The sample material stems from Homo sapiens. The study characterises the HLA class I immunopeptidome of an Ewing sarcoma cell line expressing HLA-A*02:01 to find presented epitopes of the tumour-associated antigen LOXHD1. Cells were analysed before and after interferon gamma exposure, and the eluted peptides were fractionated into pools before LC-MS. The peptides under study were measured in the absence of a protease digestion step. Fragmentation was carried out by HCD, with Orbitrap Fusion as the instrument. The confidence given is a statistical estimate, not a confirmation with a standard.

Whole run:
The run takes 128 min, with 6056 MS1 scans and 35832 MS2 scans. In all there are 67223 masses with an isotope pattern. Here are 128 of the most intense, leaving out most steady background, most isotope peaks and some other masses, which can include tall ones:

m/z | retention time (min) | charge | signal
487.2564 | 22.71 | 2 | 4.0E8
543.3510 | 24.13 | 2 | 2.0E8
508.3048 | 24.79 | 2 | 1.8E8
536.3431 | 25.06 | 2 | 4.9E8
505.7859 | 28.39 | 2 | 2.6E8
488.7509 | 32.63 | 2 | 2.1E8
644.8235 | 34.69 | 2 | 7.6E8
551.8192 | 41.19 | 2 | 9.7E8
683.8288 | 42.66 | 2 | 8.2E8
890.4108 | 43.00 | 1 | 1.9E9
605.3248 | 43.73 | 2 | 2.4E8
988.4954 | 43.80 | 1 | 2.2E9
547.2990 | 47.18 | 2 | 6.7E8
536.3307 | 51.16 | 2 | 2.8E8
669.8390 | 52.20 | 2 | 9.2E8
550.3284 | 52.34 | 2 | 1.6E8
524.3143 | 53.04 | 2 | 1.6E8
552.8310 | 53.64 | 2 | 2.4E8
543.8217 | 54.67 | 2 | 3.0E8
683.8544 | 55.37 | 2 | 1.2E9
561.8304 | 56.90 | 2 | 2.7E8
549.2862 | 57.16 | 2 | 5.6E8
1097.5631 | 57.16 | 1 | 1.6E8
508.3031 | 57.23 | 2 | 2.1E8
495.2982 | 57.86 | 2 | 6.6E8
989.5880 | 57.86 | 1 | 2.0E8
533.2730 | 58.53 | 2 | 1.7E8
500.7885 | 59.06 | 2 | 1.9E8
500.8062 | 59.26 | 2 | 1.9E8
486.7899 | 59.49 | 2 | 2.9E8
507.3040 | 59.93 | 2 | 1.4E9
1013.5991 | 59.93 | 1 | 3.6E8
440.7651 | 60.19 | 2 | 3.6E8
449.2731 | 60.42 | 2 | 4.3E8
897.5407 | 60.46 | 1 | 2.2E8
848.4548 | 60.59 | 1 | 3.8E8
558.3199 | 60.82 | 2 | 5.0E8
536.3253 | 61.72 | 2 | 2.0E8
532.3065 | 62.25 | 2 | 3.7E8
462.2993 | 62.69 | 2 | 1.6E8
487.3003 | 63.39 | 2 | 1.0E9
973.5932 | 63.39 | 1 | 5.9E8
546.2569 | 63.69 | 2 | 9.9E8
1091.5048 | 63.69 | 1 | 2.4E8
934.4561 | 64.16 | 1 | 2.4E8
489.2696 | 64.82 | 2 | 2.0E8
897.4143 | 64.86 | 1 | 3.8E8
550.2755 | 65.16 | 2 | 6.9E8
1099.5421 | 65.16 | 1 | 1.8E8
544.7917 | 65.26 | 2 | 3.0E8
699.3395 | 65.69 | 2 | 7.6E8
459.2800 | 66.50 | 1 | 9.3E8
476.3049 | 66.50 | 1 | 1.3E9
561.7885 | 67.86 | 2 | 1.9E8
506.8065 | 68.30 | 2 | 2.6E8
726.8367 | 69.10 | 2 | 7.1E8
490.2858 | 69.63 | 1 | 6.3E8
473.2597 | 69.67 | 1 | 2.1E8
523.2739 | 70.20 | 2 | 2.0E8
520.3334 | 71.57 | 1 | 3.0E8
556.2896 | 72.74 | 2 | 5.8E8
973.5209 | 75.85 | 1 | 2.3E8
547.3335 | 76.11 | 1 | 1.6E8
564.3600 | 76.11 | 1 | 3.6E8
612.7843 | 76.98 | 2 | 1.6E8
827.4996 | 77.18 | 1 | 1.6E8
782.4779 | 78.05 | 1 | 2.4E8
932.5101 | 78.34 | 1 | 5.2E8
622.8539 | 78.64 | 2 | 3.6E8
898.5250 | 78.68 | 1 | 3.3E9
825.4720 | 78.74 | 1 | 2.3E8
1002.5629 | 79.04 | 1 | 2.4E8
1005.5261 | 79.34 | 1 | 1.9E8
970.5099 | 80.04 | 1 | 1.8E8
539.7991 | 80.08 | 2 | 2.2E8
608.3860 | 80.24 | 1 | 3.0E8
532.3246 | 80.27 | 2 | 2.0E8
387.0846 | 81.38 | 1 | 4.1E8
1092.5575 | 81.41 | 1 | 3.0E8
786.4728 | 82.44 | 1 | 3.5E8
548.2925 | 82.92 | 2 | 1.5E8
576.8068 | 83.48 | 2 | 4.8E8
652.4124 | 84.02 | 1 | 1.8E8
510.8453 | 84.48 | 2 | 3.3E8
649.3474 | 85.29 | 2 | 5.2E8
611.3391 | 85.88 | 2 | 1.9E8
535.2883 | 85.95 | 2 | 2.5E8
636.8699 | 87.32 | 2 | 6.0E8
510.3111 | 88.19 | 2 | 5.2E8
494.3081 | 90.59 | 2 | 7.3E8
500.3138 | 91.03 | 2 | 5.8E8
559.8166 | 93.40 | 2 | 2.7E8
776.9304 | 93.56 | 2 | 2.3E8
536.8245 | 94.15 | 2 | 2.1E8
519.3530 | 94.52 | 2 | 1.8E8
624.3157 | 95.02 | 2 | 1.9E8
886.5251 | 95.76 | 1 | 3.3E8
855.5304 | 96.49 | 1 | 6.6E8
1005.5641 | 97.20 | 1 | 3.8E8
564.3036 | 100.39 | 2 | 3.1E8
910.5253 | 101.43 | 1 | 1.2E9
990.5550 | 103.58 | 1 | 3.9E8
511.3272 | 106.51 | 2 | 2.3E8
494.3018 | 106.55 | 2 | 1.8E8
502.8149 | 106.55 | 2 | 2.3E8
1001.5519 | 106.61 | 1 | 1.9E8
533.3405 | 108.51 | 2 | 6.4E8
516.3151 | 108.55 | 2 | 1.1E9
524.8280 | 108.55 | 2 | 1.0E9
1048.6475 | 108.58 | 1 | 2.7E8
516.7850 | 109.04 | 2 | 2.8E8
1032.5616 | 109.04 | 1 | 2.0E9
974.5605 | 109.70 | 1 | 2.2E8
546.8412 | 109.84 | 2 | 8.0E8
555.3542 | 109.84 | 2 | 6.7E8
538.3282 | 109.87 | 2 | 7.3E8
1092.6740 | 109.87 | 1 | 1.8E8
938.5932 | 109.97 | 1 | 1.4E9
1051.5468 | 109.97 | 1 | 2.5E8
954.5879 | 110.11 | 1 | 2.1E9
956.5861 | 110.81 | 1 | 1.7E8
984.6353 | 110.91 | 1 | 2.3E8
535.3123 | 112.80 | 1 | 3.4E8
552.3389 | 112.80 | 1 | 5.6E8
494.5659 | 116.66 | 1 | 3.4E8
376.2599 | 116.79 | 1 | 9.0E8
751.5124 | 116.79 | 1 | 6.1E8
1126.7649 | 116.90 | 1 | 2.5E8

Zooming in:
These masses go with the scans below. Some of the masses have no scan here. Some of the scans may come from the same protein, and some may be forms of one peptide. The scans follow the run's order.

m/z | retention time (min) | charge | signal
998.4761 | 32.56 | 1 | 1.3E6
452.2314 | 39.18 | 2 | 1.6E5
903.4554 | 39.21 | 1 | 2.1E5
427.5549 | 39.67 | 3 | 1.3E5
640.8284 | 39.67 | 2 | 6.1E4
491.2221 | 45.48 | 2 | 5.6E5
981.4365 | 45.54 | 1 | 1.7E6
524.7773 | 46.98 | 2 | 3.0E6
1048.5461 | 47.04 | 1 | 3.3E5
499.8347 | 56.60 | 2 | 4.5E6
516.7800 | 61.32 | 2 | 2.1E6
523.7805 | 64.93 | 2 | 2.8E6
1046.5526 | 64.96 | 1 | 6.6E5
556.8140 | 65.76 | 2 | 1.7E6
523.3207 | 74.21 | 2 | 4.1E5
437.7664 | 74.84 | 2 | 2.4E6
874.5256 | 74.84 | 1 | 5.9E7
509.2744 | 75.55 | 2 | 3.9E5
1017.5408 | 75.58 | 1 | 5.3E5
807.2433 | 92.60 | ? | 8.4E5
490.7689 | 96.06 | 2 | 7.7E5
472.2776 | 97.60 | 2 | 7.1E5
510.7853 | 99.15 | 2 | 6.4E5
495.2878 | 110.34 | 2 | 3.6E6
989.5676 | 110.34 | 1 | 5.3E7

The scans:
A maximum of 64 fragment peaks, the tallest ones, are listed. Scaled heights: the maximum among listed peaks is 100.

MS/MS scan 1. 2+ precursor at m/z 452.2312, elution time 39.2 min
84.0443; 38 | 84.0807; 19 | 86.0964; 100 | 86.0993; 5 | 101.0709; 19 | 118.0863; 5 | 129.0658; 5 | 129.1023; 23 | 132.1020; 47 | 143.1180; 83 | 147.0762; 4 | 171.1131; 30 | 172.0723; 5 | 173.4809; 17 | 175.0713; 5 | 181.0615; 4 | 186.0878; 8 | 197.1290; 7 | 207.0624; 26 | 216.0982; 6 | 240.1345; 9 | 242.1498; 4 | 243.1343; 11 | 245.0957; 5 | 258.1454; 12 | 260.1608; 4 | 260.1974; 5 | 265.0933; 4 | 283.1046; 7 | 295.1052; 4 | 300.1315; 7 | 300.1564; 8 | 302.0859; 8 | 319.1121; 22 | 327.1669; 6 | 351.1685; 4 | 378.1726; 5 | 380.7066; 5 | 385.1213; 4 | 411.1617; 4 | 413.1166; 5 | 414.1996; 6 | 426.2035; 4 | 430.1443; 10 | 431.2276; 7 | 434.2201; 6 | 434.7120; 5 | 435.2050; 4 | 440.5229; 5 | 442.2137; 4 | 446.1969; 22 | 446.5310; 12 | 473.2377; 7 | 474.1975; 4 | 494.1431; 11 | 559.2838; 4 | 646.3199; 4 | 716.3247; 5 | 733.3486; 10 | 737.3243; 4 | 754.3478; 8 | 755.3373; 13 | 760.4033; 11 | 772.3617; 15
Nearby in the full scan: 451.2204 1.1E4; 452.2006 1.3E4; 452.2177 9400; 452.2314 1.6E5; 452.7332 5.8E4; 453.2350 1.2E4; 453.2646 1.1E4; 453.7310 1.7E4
Peptide: GLSSQNGQL (very strong, 99%)
Annotation: {"132.10": "y1", "260.16": "y2", "431.23": "y4", "559.28": "y5", "646.32": "y6", "733.35": "y7", "171.11": "b2", "258.15": "b3", "473.24": "b5", "772.36": "b8", "242.15": "y2-H2O", "243.13": "y2-NH3", "300.16": "y3-NH3", "414.20": "y4-NH3", "716.32": "y7-NH3", "240.13": "b3-H2O", "327.17": "b4-H2O", "754.35": "b8-H2O", "755.34": "b8-NH3", "143.12": "a2", "147.08": "internal SS-CO", "172.07": "internal NG", "175.07": "internal SS", "186.09": "internal GQ", "216.10": "internal SQ", "300.13": "internal QNG", "84.04": "Q-NH3 immonium", "86.10": "L/I immonium", "101.07": "Q immonium"}

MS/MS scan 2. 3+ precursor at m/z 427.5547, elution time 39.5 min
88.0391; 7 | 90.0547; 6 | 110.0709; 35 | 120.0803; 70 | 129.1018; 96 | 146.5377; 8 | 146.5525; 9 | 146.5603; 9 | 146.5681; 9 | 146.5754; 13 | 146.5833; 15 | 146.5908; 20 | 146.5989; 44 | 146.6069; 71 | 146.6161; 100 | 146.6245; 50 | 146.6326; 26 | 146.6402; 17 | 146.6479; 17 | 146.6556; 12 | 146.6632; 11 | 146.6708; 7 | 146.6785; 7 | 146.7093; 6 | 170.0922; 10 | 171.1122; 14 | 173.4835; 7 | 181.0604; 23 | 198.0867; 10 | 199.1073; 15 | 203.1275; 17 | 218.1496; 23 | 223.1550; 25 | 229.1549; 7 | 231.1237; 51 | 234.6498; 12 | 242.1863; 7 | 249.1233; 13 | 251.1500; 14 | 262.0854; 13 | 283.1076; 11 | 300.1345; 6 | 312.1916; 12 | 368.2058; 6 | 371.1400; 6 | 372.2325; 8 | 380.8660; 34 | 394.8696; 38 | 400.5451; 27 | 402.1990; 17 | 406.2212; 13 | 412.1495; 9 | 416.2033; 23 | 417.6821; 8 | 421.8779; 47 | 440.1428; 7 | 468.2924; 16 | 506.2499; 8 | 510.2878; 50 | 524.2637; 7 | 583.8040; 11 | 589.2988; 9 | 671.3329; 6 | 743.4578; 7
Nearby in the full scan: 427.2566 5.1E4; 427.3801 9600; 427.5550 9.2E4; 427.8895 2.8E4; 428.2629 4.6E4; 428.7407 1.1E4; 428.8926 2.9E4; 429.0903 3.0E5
Peptide: NM(+15.99)FEFKHIKA (very strong, 99%)
Annotation: {"90.05": "y1", "218.15": "y2", "468.29": "y4", "234.65": "y4^2", "743.46": "y6", "372.23": "y6^2", "510.29": "y8^2", "583.80": "y9^2", "262.09": "b2", "198.09": "b2-CH4SO", "406.22": "precursor-CH4SO^3", "421.88": "precursor-NH3^3", "110.07": "H immonium", "120.08": "F immonium"}

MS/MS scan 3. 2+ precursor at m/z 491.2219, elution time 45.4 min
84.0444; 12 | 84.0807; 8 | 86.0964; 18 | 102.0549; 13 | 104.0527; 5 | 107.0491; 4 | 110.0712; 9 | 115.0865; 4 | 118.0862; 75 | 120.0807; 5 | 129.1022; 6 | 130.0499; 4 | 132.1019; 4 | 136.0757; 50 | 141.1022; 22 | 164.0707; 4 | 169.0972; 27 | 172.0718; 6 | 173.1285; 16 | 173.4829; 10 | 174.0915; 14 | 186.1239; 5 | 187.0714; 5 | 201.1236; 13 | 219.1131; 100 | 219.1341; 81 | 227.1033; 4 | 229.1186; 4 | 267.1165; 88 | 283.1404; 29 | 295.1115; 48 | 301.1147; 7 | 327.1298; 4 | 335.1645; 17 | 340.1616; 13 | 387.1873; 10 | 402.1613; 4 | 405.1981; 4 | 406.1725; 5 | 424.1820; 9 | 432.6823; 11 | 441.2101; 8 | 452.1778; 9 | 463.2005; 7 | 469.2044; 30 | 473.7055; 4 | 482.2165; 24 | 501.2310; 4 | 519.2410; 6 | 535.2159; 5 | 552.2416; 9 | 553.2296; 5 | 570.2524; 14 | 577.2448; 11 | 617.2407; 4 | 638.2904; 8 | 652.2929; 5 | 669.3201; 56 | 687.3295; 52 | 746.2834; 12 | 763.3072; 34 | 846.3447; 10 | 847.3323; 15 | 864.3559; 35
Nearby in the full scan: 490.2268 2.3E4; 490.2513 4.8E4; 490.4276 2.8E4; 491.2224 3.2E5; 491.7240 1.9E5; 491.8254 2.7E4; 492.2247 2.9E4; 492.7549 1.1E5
Peptide: YMPANGETV (very strong, 99%)
Annotation: {"118.09": "y1", "219.13": "y2", "405.20": "y4", "519.24": "y5", "687.33": "y7", "295.11": "b2", "463.20": "b4", "577.24": "b5", "763.31": "b7", "864.36": "b8", "201.12": "y2-H2O", "387.19": "y4-H2O", "501.23": "y5-H2O", "669.32": "y7-H2O", "617.24": "b6-NH3", "746.28": "b7-NH3", "846.34": "b8-H2O", "847.33": "b8-NH3", "267.12": "a2", "482.22": "precursor-H2O^2", "141.10": "internal PA-CO", "169.10": "internal PA", "172.07": "internal NG", "187.07": "internal GE", "283.14": "internal PAN", "301.11": "internal NGE", "340.16": "internal PANG", "402.16": "internal NGET", "469.20": "internal PANGE", "570.25": "internal PANGET", "84.04": "E-H2O immonium", "102.05": "E immonium", "104.05": "M immonium", "136.08": "Y immonium"}

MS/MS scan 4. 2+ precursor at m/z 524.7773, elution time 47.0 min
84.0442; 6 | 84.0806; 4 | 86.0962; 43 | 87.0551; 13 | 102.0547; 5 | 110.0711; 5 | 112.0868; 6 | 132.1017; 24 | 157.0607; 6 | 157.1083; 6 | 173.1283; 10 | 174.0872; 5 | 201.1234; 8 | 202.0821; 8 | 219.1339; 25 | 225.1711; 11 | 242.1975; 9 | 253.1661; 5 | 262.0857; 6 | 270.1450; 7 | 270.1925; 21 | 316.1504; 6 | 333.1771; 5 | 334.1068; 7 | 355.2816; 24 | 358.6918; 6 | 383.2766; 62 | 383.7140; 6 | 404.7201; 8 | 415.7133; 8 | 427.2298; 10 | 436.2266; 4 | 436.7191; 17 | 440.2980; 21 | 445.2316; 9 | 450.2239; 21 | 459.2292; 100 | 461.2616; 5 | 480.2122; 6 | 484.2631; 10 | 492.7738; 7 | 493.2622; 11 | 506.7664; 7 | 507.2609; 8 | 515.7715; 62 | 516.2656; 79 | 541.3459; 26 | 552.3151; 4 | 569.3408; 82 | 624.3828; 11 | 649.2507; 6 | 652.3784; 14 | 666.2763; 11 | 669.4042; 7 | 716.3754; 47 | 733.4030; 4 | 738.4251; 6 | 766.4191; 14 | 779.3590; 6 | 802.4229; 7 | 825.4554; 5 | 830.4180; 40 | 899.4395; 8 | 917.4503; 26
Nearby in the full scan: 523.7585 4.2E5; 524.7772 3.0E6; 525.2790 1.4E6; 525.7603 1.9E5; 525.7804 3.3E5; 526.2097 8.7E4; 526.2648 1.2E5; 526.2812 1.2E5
Peptide: RLIGEM(+15.99)NSL (very strong, 99%)
Annotation: {"132.10": "y1", "219.13": "y2", "333.18": "y3", "480.21": "y4", "666.28": "y6", "779.36": "y7", "270.19": "b2", "383.28": "b3", "440.30": "b4", "569.34": "b5", "716.38": "b6", "358.69": "b6^2", "830.42": "b7", "415.71": "b7^2", "917.45": "b8", "459.23": "b8^2", "201.12": "y2-H2O", "316.15": "y3-NH3", "649.25": "y6-NH3", "253.17": "b2-NH3", "552.32": "b5-NH3", "652.38": "b6-CH4SO", "766.42": "b7-CH4SO", "899.44": "b8-H2O", "450.22": "b8-H2O^2", "242.20": "a2", "355.28": "a3", "541.35": "a5", "802.42": "a7", "492.77": "precursor-CH4SO^2", "515.77": "precursor-H2O^2", "516.27": "precursor-NH3^2", "174.09": "internal NS-CO", "202.08": "internal NS", "262.09": "internal M(+15.99)N", "334.11": "internal GEM(+15.99)", "84.04": "E-H2O immonium", "86.10": "L/I immonium", "87.06": "N immonium", "102.05": "E immonium", "112.09": "R-NH3 immonium"}

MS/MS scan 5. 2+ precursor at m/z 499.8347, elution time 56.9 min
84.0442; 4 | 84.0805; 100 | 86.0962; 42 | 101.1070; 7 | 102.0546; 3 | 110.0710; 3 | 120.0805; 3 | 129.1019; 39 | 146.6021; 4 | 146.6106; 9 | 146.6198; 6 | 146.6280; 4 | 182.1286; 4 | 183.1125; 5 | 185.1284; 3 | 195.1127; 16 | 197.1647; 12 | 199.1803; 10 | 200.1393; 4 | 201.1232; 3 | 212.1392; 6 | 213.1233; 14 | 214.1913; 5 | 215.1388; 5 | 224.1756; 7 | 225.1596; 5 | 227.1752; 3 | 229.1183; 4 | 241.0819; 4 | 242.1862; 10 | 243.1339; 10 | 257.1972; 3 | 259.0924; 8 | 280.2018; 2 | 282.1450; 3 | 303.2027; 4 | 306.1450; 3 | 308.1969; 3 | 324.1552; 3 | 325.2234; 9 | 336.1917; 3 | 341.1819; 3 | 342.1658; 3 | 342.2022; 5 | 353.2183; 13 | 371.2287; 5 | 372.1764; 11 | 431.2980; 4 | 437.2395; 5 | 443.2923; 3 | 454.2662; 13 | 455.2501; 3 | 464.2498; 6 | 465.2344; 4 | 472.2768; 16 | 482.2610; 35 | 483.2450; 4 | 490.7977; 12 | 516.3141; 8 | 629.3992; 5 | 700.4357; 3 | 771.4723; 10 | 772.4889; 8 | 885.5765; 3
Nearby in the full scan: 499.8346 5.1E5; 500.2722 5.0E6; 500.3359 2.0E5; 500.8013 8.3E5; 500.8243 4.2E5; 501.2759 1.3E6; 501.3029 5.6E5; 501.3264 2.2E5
Peptide: ILDLIKKGV (strong, 90%)
Annotation: {"303.20": "y3", "431.30": "y4", "772.49": "y7", "885.58": "y8", "443.29": "y8^2", "227.18": "b2", "342.20": "b3", "199.18": "a2", "84.08": "K-NH3 immonium", "86.10": "L/I immonium", "101.11": "K immonium"}

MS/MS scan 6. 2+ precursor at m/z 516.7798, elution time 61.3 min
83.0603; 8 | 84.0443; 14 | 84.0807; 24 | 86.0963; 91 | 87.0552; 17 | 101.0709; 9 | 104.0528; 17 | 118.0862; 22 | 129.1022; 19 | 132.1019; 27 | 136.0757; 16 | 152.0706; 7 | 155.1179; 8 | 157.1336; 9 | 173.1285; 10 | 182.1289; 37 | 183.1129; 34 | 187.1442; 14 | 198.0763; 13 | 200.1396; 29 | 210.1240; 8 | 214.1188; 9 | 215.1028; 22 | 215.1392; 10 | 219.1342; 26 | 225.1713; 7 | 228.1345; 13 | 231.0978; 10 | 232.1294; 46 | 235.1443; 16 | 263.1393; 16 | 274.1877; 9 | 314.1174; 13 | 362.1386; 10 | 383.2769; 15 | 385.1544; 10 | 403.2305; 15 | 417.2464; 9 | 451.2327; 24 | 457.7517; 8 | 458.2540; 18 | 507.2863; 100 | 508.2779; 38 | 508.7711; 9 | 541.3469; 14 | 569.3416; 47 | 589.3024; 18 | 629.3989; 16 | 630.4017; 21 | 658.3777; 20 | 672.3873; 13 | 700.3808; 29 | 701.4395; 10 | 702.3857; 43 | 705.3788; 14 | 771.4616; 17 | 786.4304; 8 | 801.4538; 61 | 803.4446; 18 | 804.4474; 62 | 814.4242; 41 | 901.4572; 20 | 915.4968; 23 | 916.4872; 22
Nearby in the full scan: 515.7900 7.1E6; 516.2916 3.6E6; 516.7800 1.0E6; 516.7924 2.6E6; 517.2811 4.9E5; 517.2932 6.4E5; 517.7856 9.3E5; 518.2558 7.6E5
Compared with scan 4, this peptide measures about 15.99 Da lighter. Recurring here: scan 4's b3, b5, y1 and y2. Shifted by that mass, divided by the ion's charge: scan 4's b6 to 700.38, b7 to 814.42, b8 to 901.46, b8^2 to 451.23.
Peptide: RLIGEMNSL (very strong, 99%)
Annotation: {"132.10": "y1", "219.13": "y2", "383.28": "b3", "569.34": "b5", "700.38": "b6", "814.42": "b7", "901.46": "b8", "451.23": "b8^2", "541.35": "a5", "672.39": "a6", "786.43": "a7", "84.04": "E-H2O immonium", "86.10": "L/I immonium", "87.06": "N immonium", "104.05": "M immonium"}

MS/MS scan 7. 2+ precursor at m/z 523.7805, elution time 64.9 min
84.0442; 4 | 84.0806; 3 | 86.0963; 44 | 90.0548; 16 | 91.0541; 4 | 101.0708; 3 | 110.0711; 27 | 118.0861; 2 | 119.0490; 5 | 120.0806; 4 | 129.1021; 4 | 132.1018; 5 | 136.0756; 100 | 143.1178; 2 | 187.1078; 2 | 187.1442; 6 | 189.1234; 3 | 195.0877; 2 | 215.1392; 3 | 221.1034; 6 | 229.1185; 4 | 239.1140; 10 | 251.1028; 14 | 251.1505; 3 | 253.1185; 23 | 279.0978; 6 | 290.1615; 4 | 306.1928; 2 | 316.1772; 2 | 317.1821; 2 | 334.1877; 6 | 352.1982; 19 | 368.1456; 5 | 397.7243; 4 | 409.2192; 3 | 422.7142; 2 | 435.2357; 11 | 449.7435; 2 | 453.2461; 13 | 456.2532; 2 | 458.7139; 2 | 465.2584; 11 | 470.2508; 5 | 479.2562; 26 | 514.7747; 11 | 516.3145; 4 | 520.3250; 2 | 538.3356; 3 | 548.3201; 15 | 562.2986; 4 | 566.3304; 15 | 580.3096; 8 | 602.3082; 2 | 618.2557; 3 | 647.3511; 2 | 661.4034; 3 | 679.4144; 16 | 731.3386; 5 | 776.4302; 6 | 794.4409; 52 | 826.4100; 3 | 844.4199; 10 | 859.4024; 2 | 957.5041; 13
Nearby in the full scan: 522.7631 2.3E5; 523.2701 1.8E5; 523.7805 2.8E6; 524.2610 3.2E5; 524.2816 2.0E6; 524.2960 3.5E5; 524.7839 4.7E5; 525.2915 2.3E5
Peptide: TLHTIIDYA (very strong, 99%)
Annotation: {"90.05": "y1", "253.12": "y2", "368.15": "y3", "215.14": "b2", "352.20": "b3", "453.25": "b4", "566.33": "b5", "679.41": "b6", "794.44": "b7", "397.72": "b7^2", "957.50": "b8", "479.26": "b8^2", "334.19": "b3-H2O", "435.24": "b4-H2O", "548.32": "b5-H2O", "661.40": "b6-H2O", "776.43": "b7-H2O", "470.25": "b8-H2O^2", "187.14": "a2", "538.34": "a5", "514.77": "precursor-H2O^2", "221.10": "internal HT-H2O", "229.12": "internal ID", "239.11": "internal HT", "251.10": "internal DY-CO", "251.15": "internal LH", "279.10": "internal DY", "86.10": "L/I immonium", "110.07": "H immonium", "136.08": "Y immonium"}

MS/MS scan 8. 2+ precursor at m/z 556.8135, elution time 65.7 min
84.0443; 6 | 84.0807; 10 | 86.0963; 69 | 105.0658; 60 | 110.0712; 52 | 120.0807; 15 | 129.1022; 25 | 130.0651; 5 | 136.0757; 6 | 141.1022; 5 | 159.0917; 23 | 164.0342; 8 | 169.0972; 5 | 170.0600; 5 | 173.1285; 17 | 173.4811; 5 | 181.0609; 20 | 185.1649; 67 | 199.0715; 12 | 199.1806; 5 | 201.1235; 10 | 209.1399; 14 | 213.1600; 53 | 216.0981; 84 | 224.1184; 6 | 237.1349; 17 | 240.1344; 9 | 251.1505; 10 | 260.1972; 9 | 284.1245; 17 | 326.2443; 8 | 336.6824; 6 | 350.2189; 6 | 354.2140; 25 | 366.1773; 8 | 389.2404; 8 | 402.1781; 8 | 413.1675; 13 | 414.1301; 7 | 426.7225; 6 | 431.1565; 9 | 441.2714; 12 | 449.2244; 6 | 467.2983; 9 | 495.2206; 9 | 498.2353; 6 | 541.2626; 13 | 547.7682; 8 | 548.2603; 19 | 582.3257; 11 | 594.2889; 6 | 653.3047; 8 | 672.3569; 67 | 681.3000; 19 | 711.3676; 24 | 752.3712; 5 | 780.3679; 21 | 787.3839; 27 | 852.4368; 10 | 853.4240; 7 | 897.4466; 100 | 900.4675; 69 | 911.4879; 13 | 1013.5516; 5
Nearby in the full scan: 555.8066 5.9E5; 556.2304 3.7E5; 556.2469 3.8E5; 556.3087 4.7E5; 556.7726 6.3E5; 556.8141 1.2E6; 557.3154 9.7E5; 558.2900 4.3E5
Peptide: VLLDPADEKL (very strong, 99%)
Annotation: {"260.20": "y2", "389.24": "y3", "672.36": "y6", "336.68": "y6^2", "787.38": "y7", "900.47": "y8", "1013.55": "y9", "213.16": "b2", "326.24": "b3", "441.27": "b4", "853.42": "b8", "185.16": "a2", "284.12": "internal DPA", "413.17": "internal PADE", "541.26": "internal PADEK", "84.04": "E-H2O immonium", "84.08": "K-NH3 immonium", "86.10": "L/I immonium"}
Probable second peptide in the scan: SQWEDIHVV (2+, m/z 556.77): b2 216.10, y3 354.21, b3 402.18, y4 467.30, y5 582.33, y6 711.37, y7 897.45

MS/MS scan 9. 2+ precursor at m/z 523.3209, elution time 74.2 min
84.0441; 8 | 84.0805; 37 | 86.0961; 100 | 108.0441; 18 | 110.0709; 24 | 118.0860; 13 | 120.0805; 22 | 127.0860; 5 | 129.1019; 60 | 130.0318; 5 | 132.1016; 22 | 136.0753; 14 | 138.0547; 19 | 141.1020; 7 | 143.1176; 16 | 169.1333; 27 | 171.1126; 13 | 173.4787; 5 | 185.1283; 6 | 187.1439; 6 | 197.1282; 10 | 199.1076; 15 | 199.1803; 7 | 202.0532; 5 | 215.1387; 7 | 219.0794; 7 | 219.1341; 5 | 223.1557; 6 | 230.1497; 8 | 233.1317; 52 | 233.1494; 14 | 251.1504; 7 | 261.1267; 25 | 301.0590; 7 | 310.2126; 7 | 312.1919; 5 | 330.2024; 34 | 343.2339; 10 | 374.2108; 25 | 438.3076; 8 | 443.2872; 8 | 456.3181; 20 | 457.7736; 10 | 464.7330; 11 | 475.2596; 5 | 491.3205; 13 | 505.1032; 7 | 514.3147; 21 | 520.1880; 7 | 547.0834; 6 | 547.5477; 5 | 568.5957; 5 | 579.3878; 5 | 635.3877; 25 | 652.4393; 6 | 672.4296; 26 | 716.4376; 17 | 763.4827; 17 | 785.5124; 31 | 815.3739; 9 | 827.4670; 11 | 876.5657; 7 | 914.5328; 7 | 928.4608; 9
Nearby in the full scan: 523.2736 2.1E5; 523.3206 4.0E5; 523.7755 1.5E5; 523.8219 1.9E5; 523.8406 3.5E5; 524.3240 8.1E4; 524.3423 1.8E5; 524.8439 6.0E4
Peptide: M(+15.99)LLTKLPTI (very strong, 99%)
Annotation: {"132.10": "y1", "233.15": "y2", "330.20": "y3", "443.29": "y4", "672.43": "y6", "785.51": "y7", "261.13": "b2", "374.21": "b3", "475.26": "b4", "716.44": "b6", "914.53": "b8", "457.77": "b8^2", "215.14": "y2-H2O", "312.19": "y3-H2O", "197.13": "b2-CH4SO", "310.21": "b3-CH4SO", "652.44": "b6-CH4SO", "233.13": "a2", "491.32": "precursor-CH4SO^2", "514.31": "precursor-H2O^2", "171.11": "internal PT-CO", "199.11": "internal PT", "230.15": "internal TK", "343.23": "internal LTK", "456.32": "internal LLTK", "84.08": "K-NH3 immonium", "86.10": "L/I immonium"}

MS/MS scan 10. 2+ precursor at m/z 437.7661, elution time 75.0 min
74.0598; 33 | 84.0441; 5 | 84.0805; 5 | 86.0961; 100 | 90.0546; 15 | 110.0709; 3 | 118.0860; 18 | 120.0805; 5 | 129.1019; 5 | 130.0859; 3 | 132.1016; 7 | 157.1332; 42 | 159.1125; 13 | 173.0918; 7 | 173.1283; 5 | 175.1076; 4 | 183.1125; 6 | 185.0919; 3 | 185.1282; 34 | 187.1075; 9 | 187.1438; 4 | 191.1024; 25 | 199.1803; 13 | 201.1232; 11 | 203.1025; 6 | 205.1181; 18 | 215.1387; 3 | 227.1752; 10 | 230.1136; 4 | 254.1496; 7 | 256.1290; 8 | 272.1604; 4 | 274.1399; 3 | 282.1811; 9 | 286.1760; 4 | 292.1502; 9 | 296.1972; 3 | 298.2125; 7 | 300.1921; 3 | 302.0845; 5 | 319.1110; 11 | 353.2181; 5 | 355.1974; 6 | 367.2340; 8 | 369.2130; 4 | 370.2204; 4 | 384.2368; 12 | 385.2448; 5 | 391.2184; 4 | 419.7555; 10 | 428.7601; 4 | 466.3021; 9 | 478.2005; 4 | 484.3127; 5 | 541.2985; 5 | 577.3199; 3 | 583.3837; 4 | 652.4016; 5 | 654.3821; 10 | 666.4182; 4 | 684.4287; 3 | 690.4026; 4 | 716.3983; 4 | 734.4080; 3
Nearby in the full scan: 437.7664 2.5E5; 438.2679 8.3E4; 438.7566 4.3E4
Peptide: ILASLATSV (strong, 95%)
Annotation: {"118.09": "y1", "205.12": "y2", "577.32": "y6", "227.18": "b2", "298.21": "b3", "385.24": "b4", "187.11": "y2-H2O", "367.23": "b4-H2O", "652.40": "b7-H2O", "199.18": "a2", "428.76": "precursor-H2O^2", "254.15": "internal LAS-H2O", "272.16": "internal LAS", "286.18": "internal LAT", "74.06": "T immonium", "86.10": "L/I immonium"}

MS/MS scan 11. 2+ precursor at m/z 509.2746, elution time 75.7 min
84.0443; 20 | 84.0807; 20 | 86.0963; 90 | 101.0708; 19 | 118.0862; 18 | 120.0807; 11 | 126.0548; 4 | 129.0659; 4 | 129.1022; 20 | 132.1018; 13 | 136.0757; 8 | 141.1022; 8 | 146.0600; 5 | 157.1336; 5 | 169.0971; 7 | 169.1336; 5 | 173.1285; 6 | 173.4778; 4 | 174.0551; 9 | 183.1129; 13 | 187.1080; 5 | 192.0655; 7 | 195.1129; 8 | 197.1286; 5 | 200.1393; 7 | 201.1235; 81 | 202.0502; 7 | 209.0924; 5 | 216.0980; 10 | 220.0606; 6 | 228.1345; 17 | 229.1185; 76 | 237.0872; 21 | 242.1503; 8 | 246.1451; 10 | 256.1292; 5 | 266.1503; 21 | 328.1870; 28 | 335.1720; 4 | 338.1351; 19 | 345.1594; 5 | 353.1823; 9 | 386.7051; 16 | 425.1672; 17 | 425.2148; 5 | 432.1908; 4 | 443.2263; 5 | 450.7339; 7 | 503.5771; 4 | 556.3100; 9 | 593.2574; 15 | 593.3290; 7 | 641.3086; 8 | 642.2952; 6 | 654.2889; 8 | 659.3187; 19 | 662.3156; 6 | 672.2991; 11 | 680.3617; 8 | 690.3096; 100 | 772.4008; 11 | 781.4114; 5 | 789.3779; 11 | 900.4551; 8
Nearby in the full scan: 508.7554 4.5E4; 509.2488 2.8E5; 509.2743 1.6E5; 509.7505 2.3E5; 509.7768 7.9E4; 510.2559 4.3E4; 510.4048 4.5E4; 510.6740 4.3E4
Peptide: QVSQICIQV (very strong, 99%)
Annotation: {"118.09": "y1", "246.15": "y2", "228.13": "b2", "443.23": "b4", "556.31": "b5", "659.32": "b6", "772.40": "b7", "900.46": "b8", "229.12": "y2-NH3", "425.21": "b4-H2O", "641.31": "b6-H2O", "642.30": "b6-NH3", "101.07": "a1", "200.14": "a2", "345.16": "internal QIC", "432.19": "internal SQIC", "84.04": "Q-NH3 immonium", "86.10": "L/I immonium"}

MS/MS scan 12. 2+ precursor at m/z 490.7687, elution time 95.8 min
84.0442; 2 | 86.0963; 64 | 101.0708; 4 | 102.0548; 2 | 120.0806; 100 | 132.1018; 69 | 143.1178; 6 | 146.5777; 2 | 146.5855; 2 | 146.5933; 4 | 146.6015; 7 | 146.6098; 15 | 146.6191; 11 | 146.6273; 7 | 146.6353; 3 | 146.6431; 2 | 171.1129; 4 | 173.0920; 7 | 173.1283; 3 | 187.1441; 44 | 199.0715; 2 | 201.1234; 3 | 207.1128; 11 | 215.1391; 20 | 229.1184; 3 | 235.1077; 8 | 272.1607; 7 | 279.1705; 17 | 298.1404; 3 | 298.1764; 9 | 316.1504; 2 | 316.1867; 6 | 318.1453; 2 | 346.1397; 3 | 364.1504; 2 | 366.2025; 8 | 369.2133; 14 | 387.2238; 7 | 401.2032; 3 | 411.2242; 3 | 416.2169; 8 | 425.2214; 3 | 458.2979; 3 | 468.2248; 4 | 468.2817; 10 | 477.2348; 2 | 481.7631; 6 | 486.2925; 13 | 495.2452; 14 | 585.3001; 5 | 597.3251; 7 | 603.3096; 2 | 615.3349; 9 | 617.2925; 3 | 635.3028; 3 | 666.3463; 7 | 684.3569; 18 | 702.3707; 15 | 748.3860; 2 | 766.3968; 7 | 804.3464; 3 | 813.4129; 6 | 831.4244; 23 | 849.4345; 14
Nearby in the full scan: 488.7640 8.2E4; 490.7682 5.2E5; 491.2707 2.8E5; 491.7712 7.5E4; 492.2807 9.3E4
Peptide: TLTAVESFL (very strong, 99%)
Annotation: {"132.10": "y1", "279.17": "y2", "366.20": "y3", "495.25": "y4", "766.40": "y7", "215.14": "b2", "316.19": "b3", "387.22": "b4", "486.29": "b5", "615.33": "b6", "702.37": "b7", "849.43": "b8", "477.23": "y4-H2O", "748.39": "y7-H2O", "298.18": "b3-H2O", "369.21": "b4-H2O", "468.28": "b5-H2O", "597.33": "b6-H2O", "684.36": "b7-H2O", "831.42": "b8-H2O", "187.14": "a2", "458.30": "a5", "481.76": "precursor-H2O^2", "143.12": "internal AV-CO", "171.11": "internal AV", "173.09": "internal TA", "201.12": "internal VE-CO", "207.11": "internal SF-CO", "229.12": "internal VE", "235.11": "internal SF", "272.16": "internal TAV", "298.14": "internal VES-H2O", "316.15": "internal VES", "346.14": "internal ESF-H2O", "364.15": "internal ESF", "401.20": "internal TAVE", "84.04": "E-H2O immonium", "86.10": "L/I immonium", "102.05": "E immonium", "120.08": "F immonium"}

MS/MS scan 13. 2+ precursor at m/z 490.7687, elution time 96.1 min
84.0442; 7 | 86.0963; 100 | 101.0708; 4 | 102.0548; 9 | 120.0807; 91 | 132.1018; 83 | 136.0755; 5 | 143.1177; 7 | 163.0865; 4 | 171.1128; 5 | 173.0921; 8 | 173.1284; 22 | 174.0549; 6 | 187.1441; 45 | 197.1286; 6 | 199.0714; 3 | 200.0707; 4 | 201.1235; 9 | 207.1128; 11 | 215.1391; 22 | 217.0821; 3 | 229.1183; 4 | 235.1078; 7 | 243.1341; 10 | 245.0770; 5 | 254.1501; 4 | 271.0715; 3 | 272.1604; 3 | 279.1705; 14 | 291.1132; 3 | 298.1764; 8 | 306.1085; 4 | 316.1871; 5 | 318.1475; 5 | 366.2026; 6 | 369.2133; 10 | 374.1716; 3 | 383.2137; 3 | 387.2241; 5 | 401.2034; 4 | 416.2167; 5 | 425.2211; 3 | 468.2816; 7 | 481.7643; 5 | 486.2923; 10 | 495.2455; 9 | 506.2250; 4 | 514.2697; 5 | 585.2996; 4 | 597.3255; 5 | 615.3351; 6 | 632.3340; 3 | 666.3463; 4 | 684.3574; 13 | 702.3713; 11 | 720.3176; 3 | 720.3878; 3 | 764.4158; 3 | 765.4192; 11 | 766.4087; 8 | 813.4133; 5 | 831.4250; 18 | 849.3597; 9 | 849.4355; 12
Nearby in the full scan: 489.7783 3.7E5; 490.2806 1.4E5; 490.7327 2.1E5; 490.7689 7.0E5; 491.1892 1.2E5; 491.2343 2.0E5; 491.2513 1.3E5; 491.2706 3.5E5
The same precursor as scan 12 and at about the same time. The peaks in common include that scan's b5, b6, b7, b8, y1, y2, y3 and y4.
Peptide: TLTAVESFL (very strong, 99%)
Annotation: {"132.10": "y1", "279.17": "y2", "366.20": "y3", "495.25": "y4", "215.14": "b2", "316.19": "b3", "387.22": "b4", "486.29": "b5", "615.34": "b6", "702.37": "b7", "849.44": "b8", "197.13": "b2-H2O", "298.18": "b3-H2O", "369.21": "b4-H2O", "468.28": "b5-H2O", "597.33": "b6-H2O", "684.36": "b7-H2O", "831.43": "b8-H2O", "187.14": "a2", "481.76": "precursor-H2O^2", "143.12": "internal AV-CO", "171.11": "internal AV", "173.09": "internal TA", "199.07": "internal ES-H2O", "201.12": "internal VE-CO", "207.11": "internal SF-CO", "217.08": "internal ES", "229.12": "internal VE", "235.11": "internal SF", "254.15": "internal TAV-H2O", "272.16": "internal TAV", "401.20": "internal TAVE", "84.04": "E-H2O immonium", "86.10": "L/I immonium", "102.05": "E immonium", "120.08": "F immonium"}

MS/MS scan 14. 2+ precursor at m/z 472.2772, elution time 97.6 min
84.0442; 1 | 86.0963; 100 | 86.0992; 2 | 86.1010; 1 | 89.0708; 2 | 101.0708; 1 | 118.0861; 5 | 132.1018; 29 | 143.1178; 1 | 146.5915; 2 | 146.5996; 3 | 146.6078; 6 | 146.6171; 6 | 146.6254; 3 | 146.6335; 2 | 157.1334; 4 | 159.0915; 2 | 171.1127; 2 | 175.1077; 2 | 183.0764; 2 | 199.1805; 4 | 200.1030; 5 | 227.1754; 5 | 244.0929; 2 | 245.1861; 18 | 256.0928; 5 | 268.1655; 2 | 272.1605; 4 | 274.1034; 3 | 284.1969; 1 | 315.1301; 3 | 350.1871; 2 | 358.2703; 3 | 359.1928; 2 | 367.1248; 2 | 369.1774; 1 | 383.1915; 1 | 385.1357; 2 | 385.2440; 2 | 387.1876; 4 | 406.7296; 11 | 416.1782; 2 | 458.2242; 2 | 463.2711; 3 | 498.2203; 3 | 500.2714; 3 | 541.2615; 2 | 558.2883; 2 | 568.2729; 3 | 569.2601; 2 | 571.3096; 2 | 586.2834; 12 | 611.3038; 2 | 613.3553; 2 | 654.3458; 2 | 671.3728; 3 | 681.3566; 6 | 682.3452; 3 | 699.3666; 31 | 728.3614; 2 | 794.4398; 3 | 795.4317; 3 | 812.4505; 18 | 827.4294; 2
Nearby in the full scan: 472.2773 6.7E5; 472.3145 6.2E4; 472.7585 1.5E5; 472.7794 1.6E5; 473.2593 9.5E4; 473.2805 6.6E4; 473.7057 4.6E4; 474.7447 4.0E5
Peptide: unassigned

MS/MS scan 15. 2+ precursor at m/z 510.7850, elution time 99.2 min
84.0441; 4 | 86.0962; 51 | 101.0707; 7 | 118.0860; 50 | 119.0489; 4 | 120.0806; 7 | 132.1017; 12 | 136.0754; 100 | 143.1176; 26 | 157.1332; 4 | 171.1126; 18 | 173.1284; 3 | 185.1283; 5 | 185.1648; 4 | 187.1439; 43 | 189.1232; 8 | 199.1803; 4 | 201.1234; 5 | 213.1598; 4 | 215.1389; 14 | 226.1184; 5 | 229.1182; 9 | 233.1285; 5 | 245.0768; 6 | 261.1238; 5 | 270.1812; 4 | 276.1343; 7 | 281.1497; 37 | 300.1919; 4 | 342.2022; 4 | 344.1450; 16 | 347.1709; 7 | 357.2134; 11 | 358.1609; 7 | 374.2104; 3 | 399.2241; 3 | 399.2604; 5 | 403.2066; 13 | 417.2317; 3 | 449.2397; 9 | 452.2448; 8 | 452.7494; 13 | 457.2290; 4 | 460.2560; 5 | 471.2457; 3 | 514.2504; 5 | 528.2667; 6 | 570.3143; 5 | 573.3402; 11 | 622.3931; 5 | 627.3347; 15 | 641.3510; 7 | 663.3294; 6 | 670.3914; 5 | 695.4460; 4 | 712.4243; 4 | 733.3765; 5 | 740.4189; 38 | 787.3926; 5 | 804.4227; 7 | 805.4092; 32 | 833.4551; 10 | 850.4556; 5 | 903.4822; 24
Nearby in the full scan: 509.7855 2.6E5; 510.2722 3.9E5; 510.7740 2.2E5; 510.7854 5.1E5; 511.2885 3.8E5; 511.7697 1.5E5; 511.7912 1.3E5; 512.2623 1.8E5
Peptide: AVVEDLLYV (strong, 95%)
Annotation: {"118.09": "y1", "281.15": "y2", "850.46": "y7", "171.11": "b2", "270.18": "b3", "399.22": "b4", "514.25": "b5", "627.33": "b6", "740.42": "b7", "903.48": "b8", "733.38": "y6-H2O", "143.12": "a2", "712.42": "a7", "201.12": "internal VE-CO", "229.12": "internal VE", "245.08": "internal ED", "342.20": "internal DLL", "344.15": "internal VED", "358.16": "internal EDL", "457.23": "internal VEDL", "471.25": "internal EDLL", "84.04": "E-H2O immonium", "86.10": "L/I immonium", "136.08": "Y immonium"}
Probable second peptide in the scan: FQALLPYAV (2+, m/z 511.29): y2 189.12, b2 276.13, b3 347.17, y4 449.24, b4 460.26, b5 573.34, b6 670.39, b7 833.46

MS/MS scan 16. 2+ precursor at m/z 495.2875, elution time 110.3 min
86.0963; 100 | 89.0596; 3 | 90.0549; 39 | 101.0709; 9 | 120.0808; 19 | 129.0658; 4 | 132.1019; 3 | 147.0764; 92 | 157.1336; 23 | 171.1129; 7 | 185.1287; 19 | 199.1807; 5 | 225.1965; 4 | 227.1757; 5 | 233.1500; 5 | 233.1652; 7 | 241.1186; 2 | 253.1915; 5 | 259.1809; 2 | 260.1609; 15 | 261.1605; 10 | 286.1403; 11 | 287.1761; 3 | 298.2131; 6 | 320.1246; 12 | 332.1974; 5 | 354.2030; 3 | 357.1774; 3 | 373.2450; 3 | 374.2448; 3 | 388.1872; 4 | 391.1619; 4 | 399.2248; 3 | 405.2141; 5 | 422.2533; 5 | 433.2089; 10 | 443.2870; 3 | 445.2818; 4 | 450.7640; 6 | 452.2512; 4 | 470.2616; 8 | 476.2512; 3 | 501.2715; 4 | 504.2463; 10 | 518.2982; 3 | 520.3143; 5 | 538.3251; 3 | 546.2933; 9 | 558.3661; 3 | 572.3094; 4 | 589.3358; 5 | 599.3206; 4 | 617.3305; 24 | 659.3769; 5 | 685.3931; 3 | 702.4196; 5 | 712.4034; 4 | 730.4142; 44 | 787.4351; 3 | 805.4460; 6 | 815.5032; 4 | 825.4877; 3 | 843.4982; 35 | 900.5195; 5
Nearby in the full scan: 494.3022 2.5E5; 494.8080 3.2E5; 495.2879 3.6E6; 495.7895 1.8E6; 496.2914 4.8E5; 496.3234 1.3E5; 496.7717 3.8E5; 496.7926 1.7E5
Peptide: ALIGDFLIGA (very strong, 99%)
Annotation: {"90.05": "y1", "147.08": "y2", "260.16": "y3", "373.25": "y4", "520.31": "y5", "805.45": "y8", "185.13": "b2", "298.21": "b3", "470.26": "b5", "617.33": "b6", "730.41": "b7", "843.50": "b8", "900.52": "b9", "129.07": "y2-H2O", "787.44": "y8-H2O", "452.25": "b5-H2O", "599.32": "b6-H2O", "712.40": "b7-H2O", "825.49": "b8-H2O", "157.13": "a2", "589.34": "a6", "702.42": "a7", "815.50": "a8", "171.11": "internal IG", "199.18": "internal LI-CO", "227.18": "internal LI", "233.17": "internal FL-CO", "261.16": "internal FL", "286.14": "internal IGD", "320.12": "internal GDF", "374.24": "internal FLI", "399.22": "internal LIGD", "433.21": "internal IGDF", "86.10": "L/I immonium", "120.08": "F immonium"}

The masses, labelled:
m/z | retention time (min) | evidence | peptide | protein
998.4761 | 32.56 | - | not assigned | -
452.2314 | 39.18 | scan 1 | GLSSQNGQL | DDX6
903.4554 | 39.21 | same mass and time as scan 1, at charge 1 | GLSSQNGQL | DDX6
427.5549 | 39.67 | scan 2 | NM(+15.99)FEFKHIKA | INTS11
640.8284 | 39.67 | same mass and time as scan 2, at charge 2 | NM(+15.99)FEFKHIKA | INTS11
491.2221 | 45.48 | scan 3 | YMPANGETV | INTS11
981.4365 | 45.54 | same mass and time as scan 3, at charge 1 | YMPANGETV | INTS11
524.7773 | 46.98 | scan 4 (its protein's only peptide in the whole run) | RLIGEM(+15.99)NSL | STX18 (rests on one peptide)
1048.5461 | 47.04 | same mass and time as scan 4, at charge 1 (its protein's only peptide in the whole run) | RLIGEM(+15.99)NSL | STX18 (rests on one peptide)
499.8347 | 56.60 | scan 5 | ILDLIKKGV | DDX6
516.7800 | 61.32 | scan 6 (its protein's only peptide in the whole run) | RLIGEMNSL | STX18 (rests on one peptide)
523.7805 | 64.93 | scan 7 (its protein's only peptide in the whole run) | TLHTIIDYA | SECISBP2 (rests on one peptide)
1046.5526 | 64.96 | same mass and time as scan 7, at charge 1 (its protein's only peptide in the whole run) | TLHTIIDYA | SECISBP2 (rests on one peptide)
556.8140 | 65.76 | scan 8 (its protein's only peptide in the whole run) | VLLDPADEKL | PAF1 (rests on one peptide)
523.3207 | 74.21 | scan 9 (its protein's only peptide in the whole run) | M(+15.99)LLTKLPTI | TOMM20 (rests on one peptide)
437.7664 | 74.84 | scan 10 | ILASLATSV | TUBGCP2
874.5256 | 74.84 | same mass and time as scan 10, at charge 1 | ILASLATSV | TUBGCP2
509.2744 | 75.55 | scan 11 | QVSQICIQV | DDX6
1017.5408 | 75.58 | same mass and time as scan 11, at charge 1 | QVSQICIQV | DDX6
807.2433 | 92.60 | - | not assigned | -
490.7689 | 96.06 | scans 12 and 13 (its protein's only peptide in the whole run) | TLTAVESFL | SCCPDH (rests on one peptide)
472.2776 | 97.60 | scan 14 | not assigned | -
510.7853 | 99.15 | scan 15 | AVVEDLLYV | TUBGCP2
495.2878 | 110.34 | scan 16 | ALIGDFLIGA | TUBGCP2
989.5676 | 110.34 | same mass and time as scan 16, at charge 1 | ALIGDFLIGA | TUBGCP2

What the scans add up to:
- Scans 1, 5 and 11: 3 peptides of Probable ATP-dependent RNA helicase DDX6 (DDX6, P26196). These scans cover residues 13-21, 179-187 and 226-234 of its 483 residues.
- Scans 2 and 3: 2 peptides of Integrator complex subunit 11 (INTS11, Q5TA45). These scans cover residues 298-307 and 436-444 of its 600 residues.
- Scans 10, 15 and 16: 3 peptides of Gamma-tubulin complex component 2 (TUBGCP2, Q9BSJ2). These scans cover residues 186-195, 216-224 and 337-345 of its 902 residues.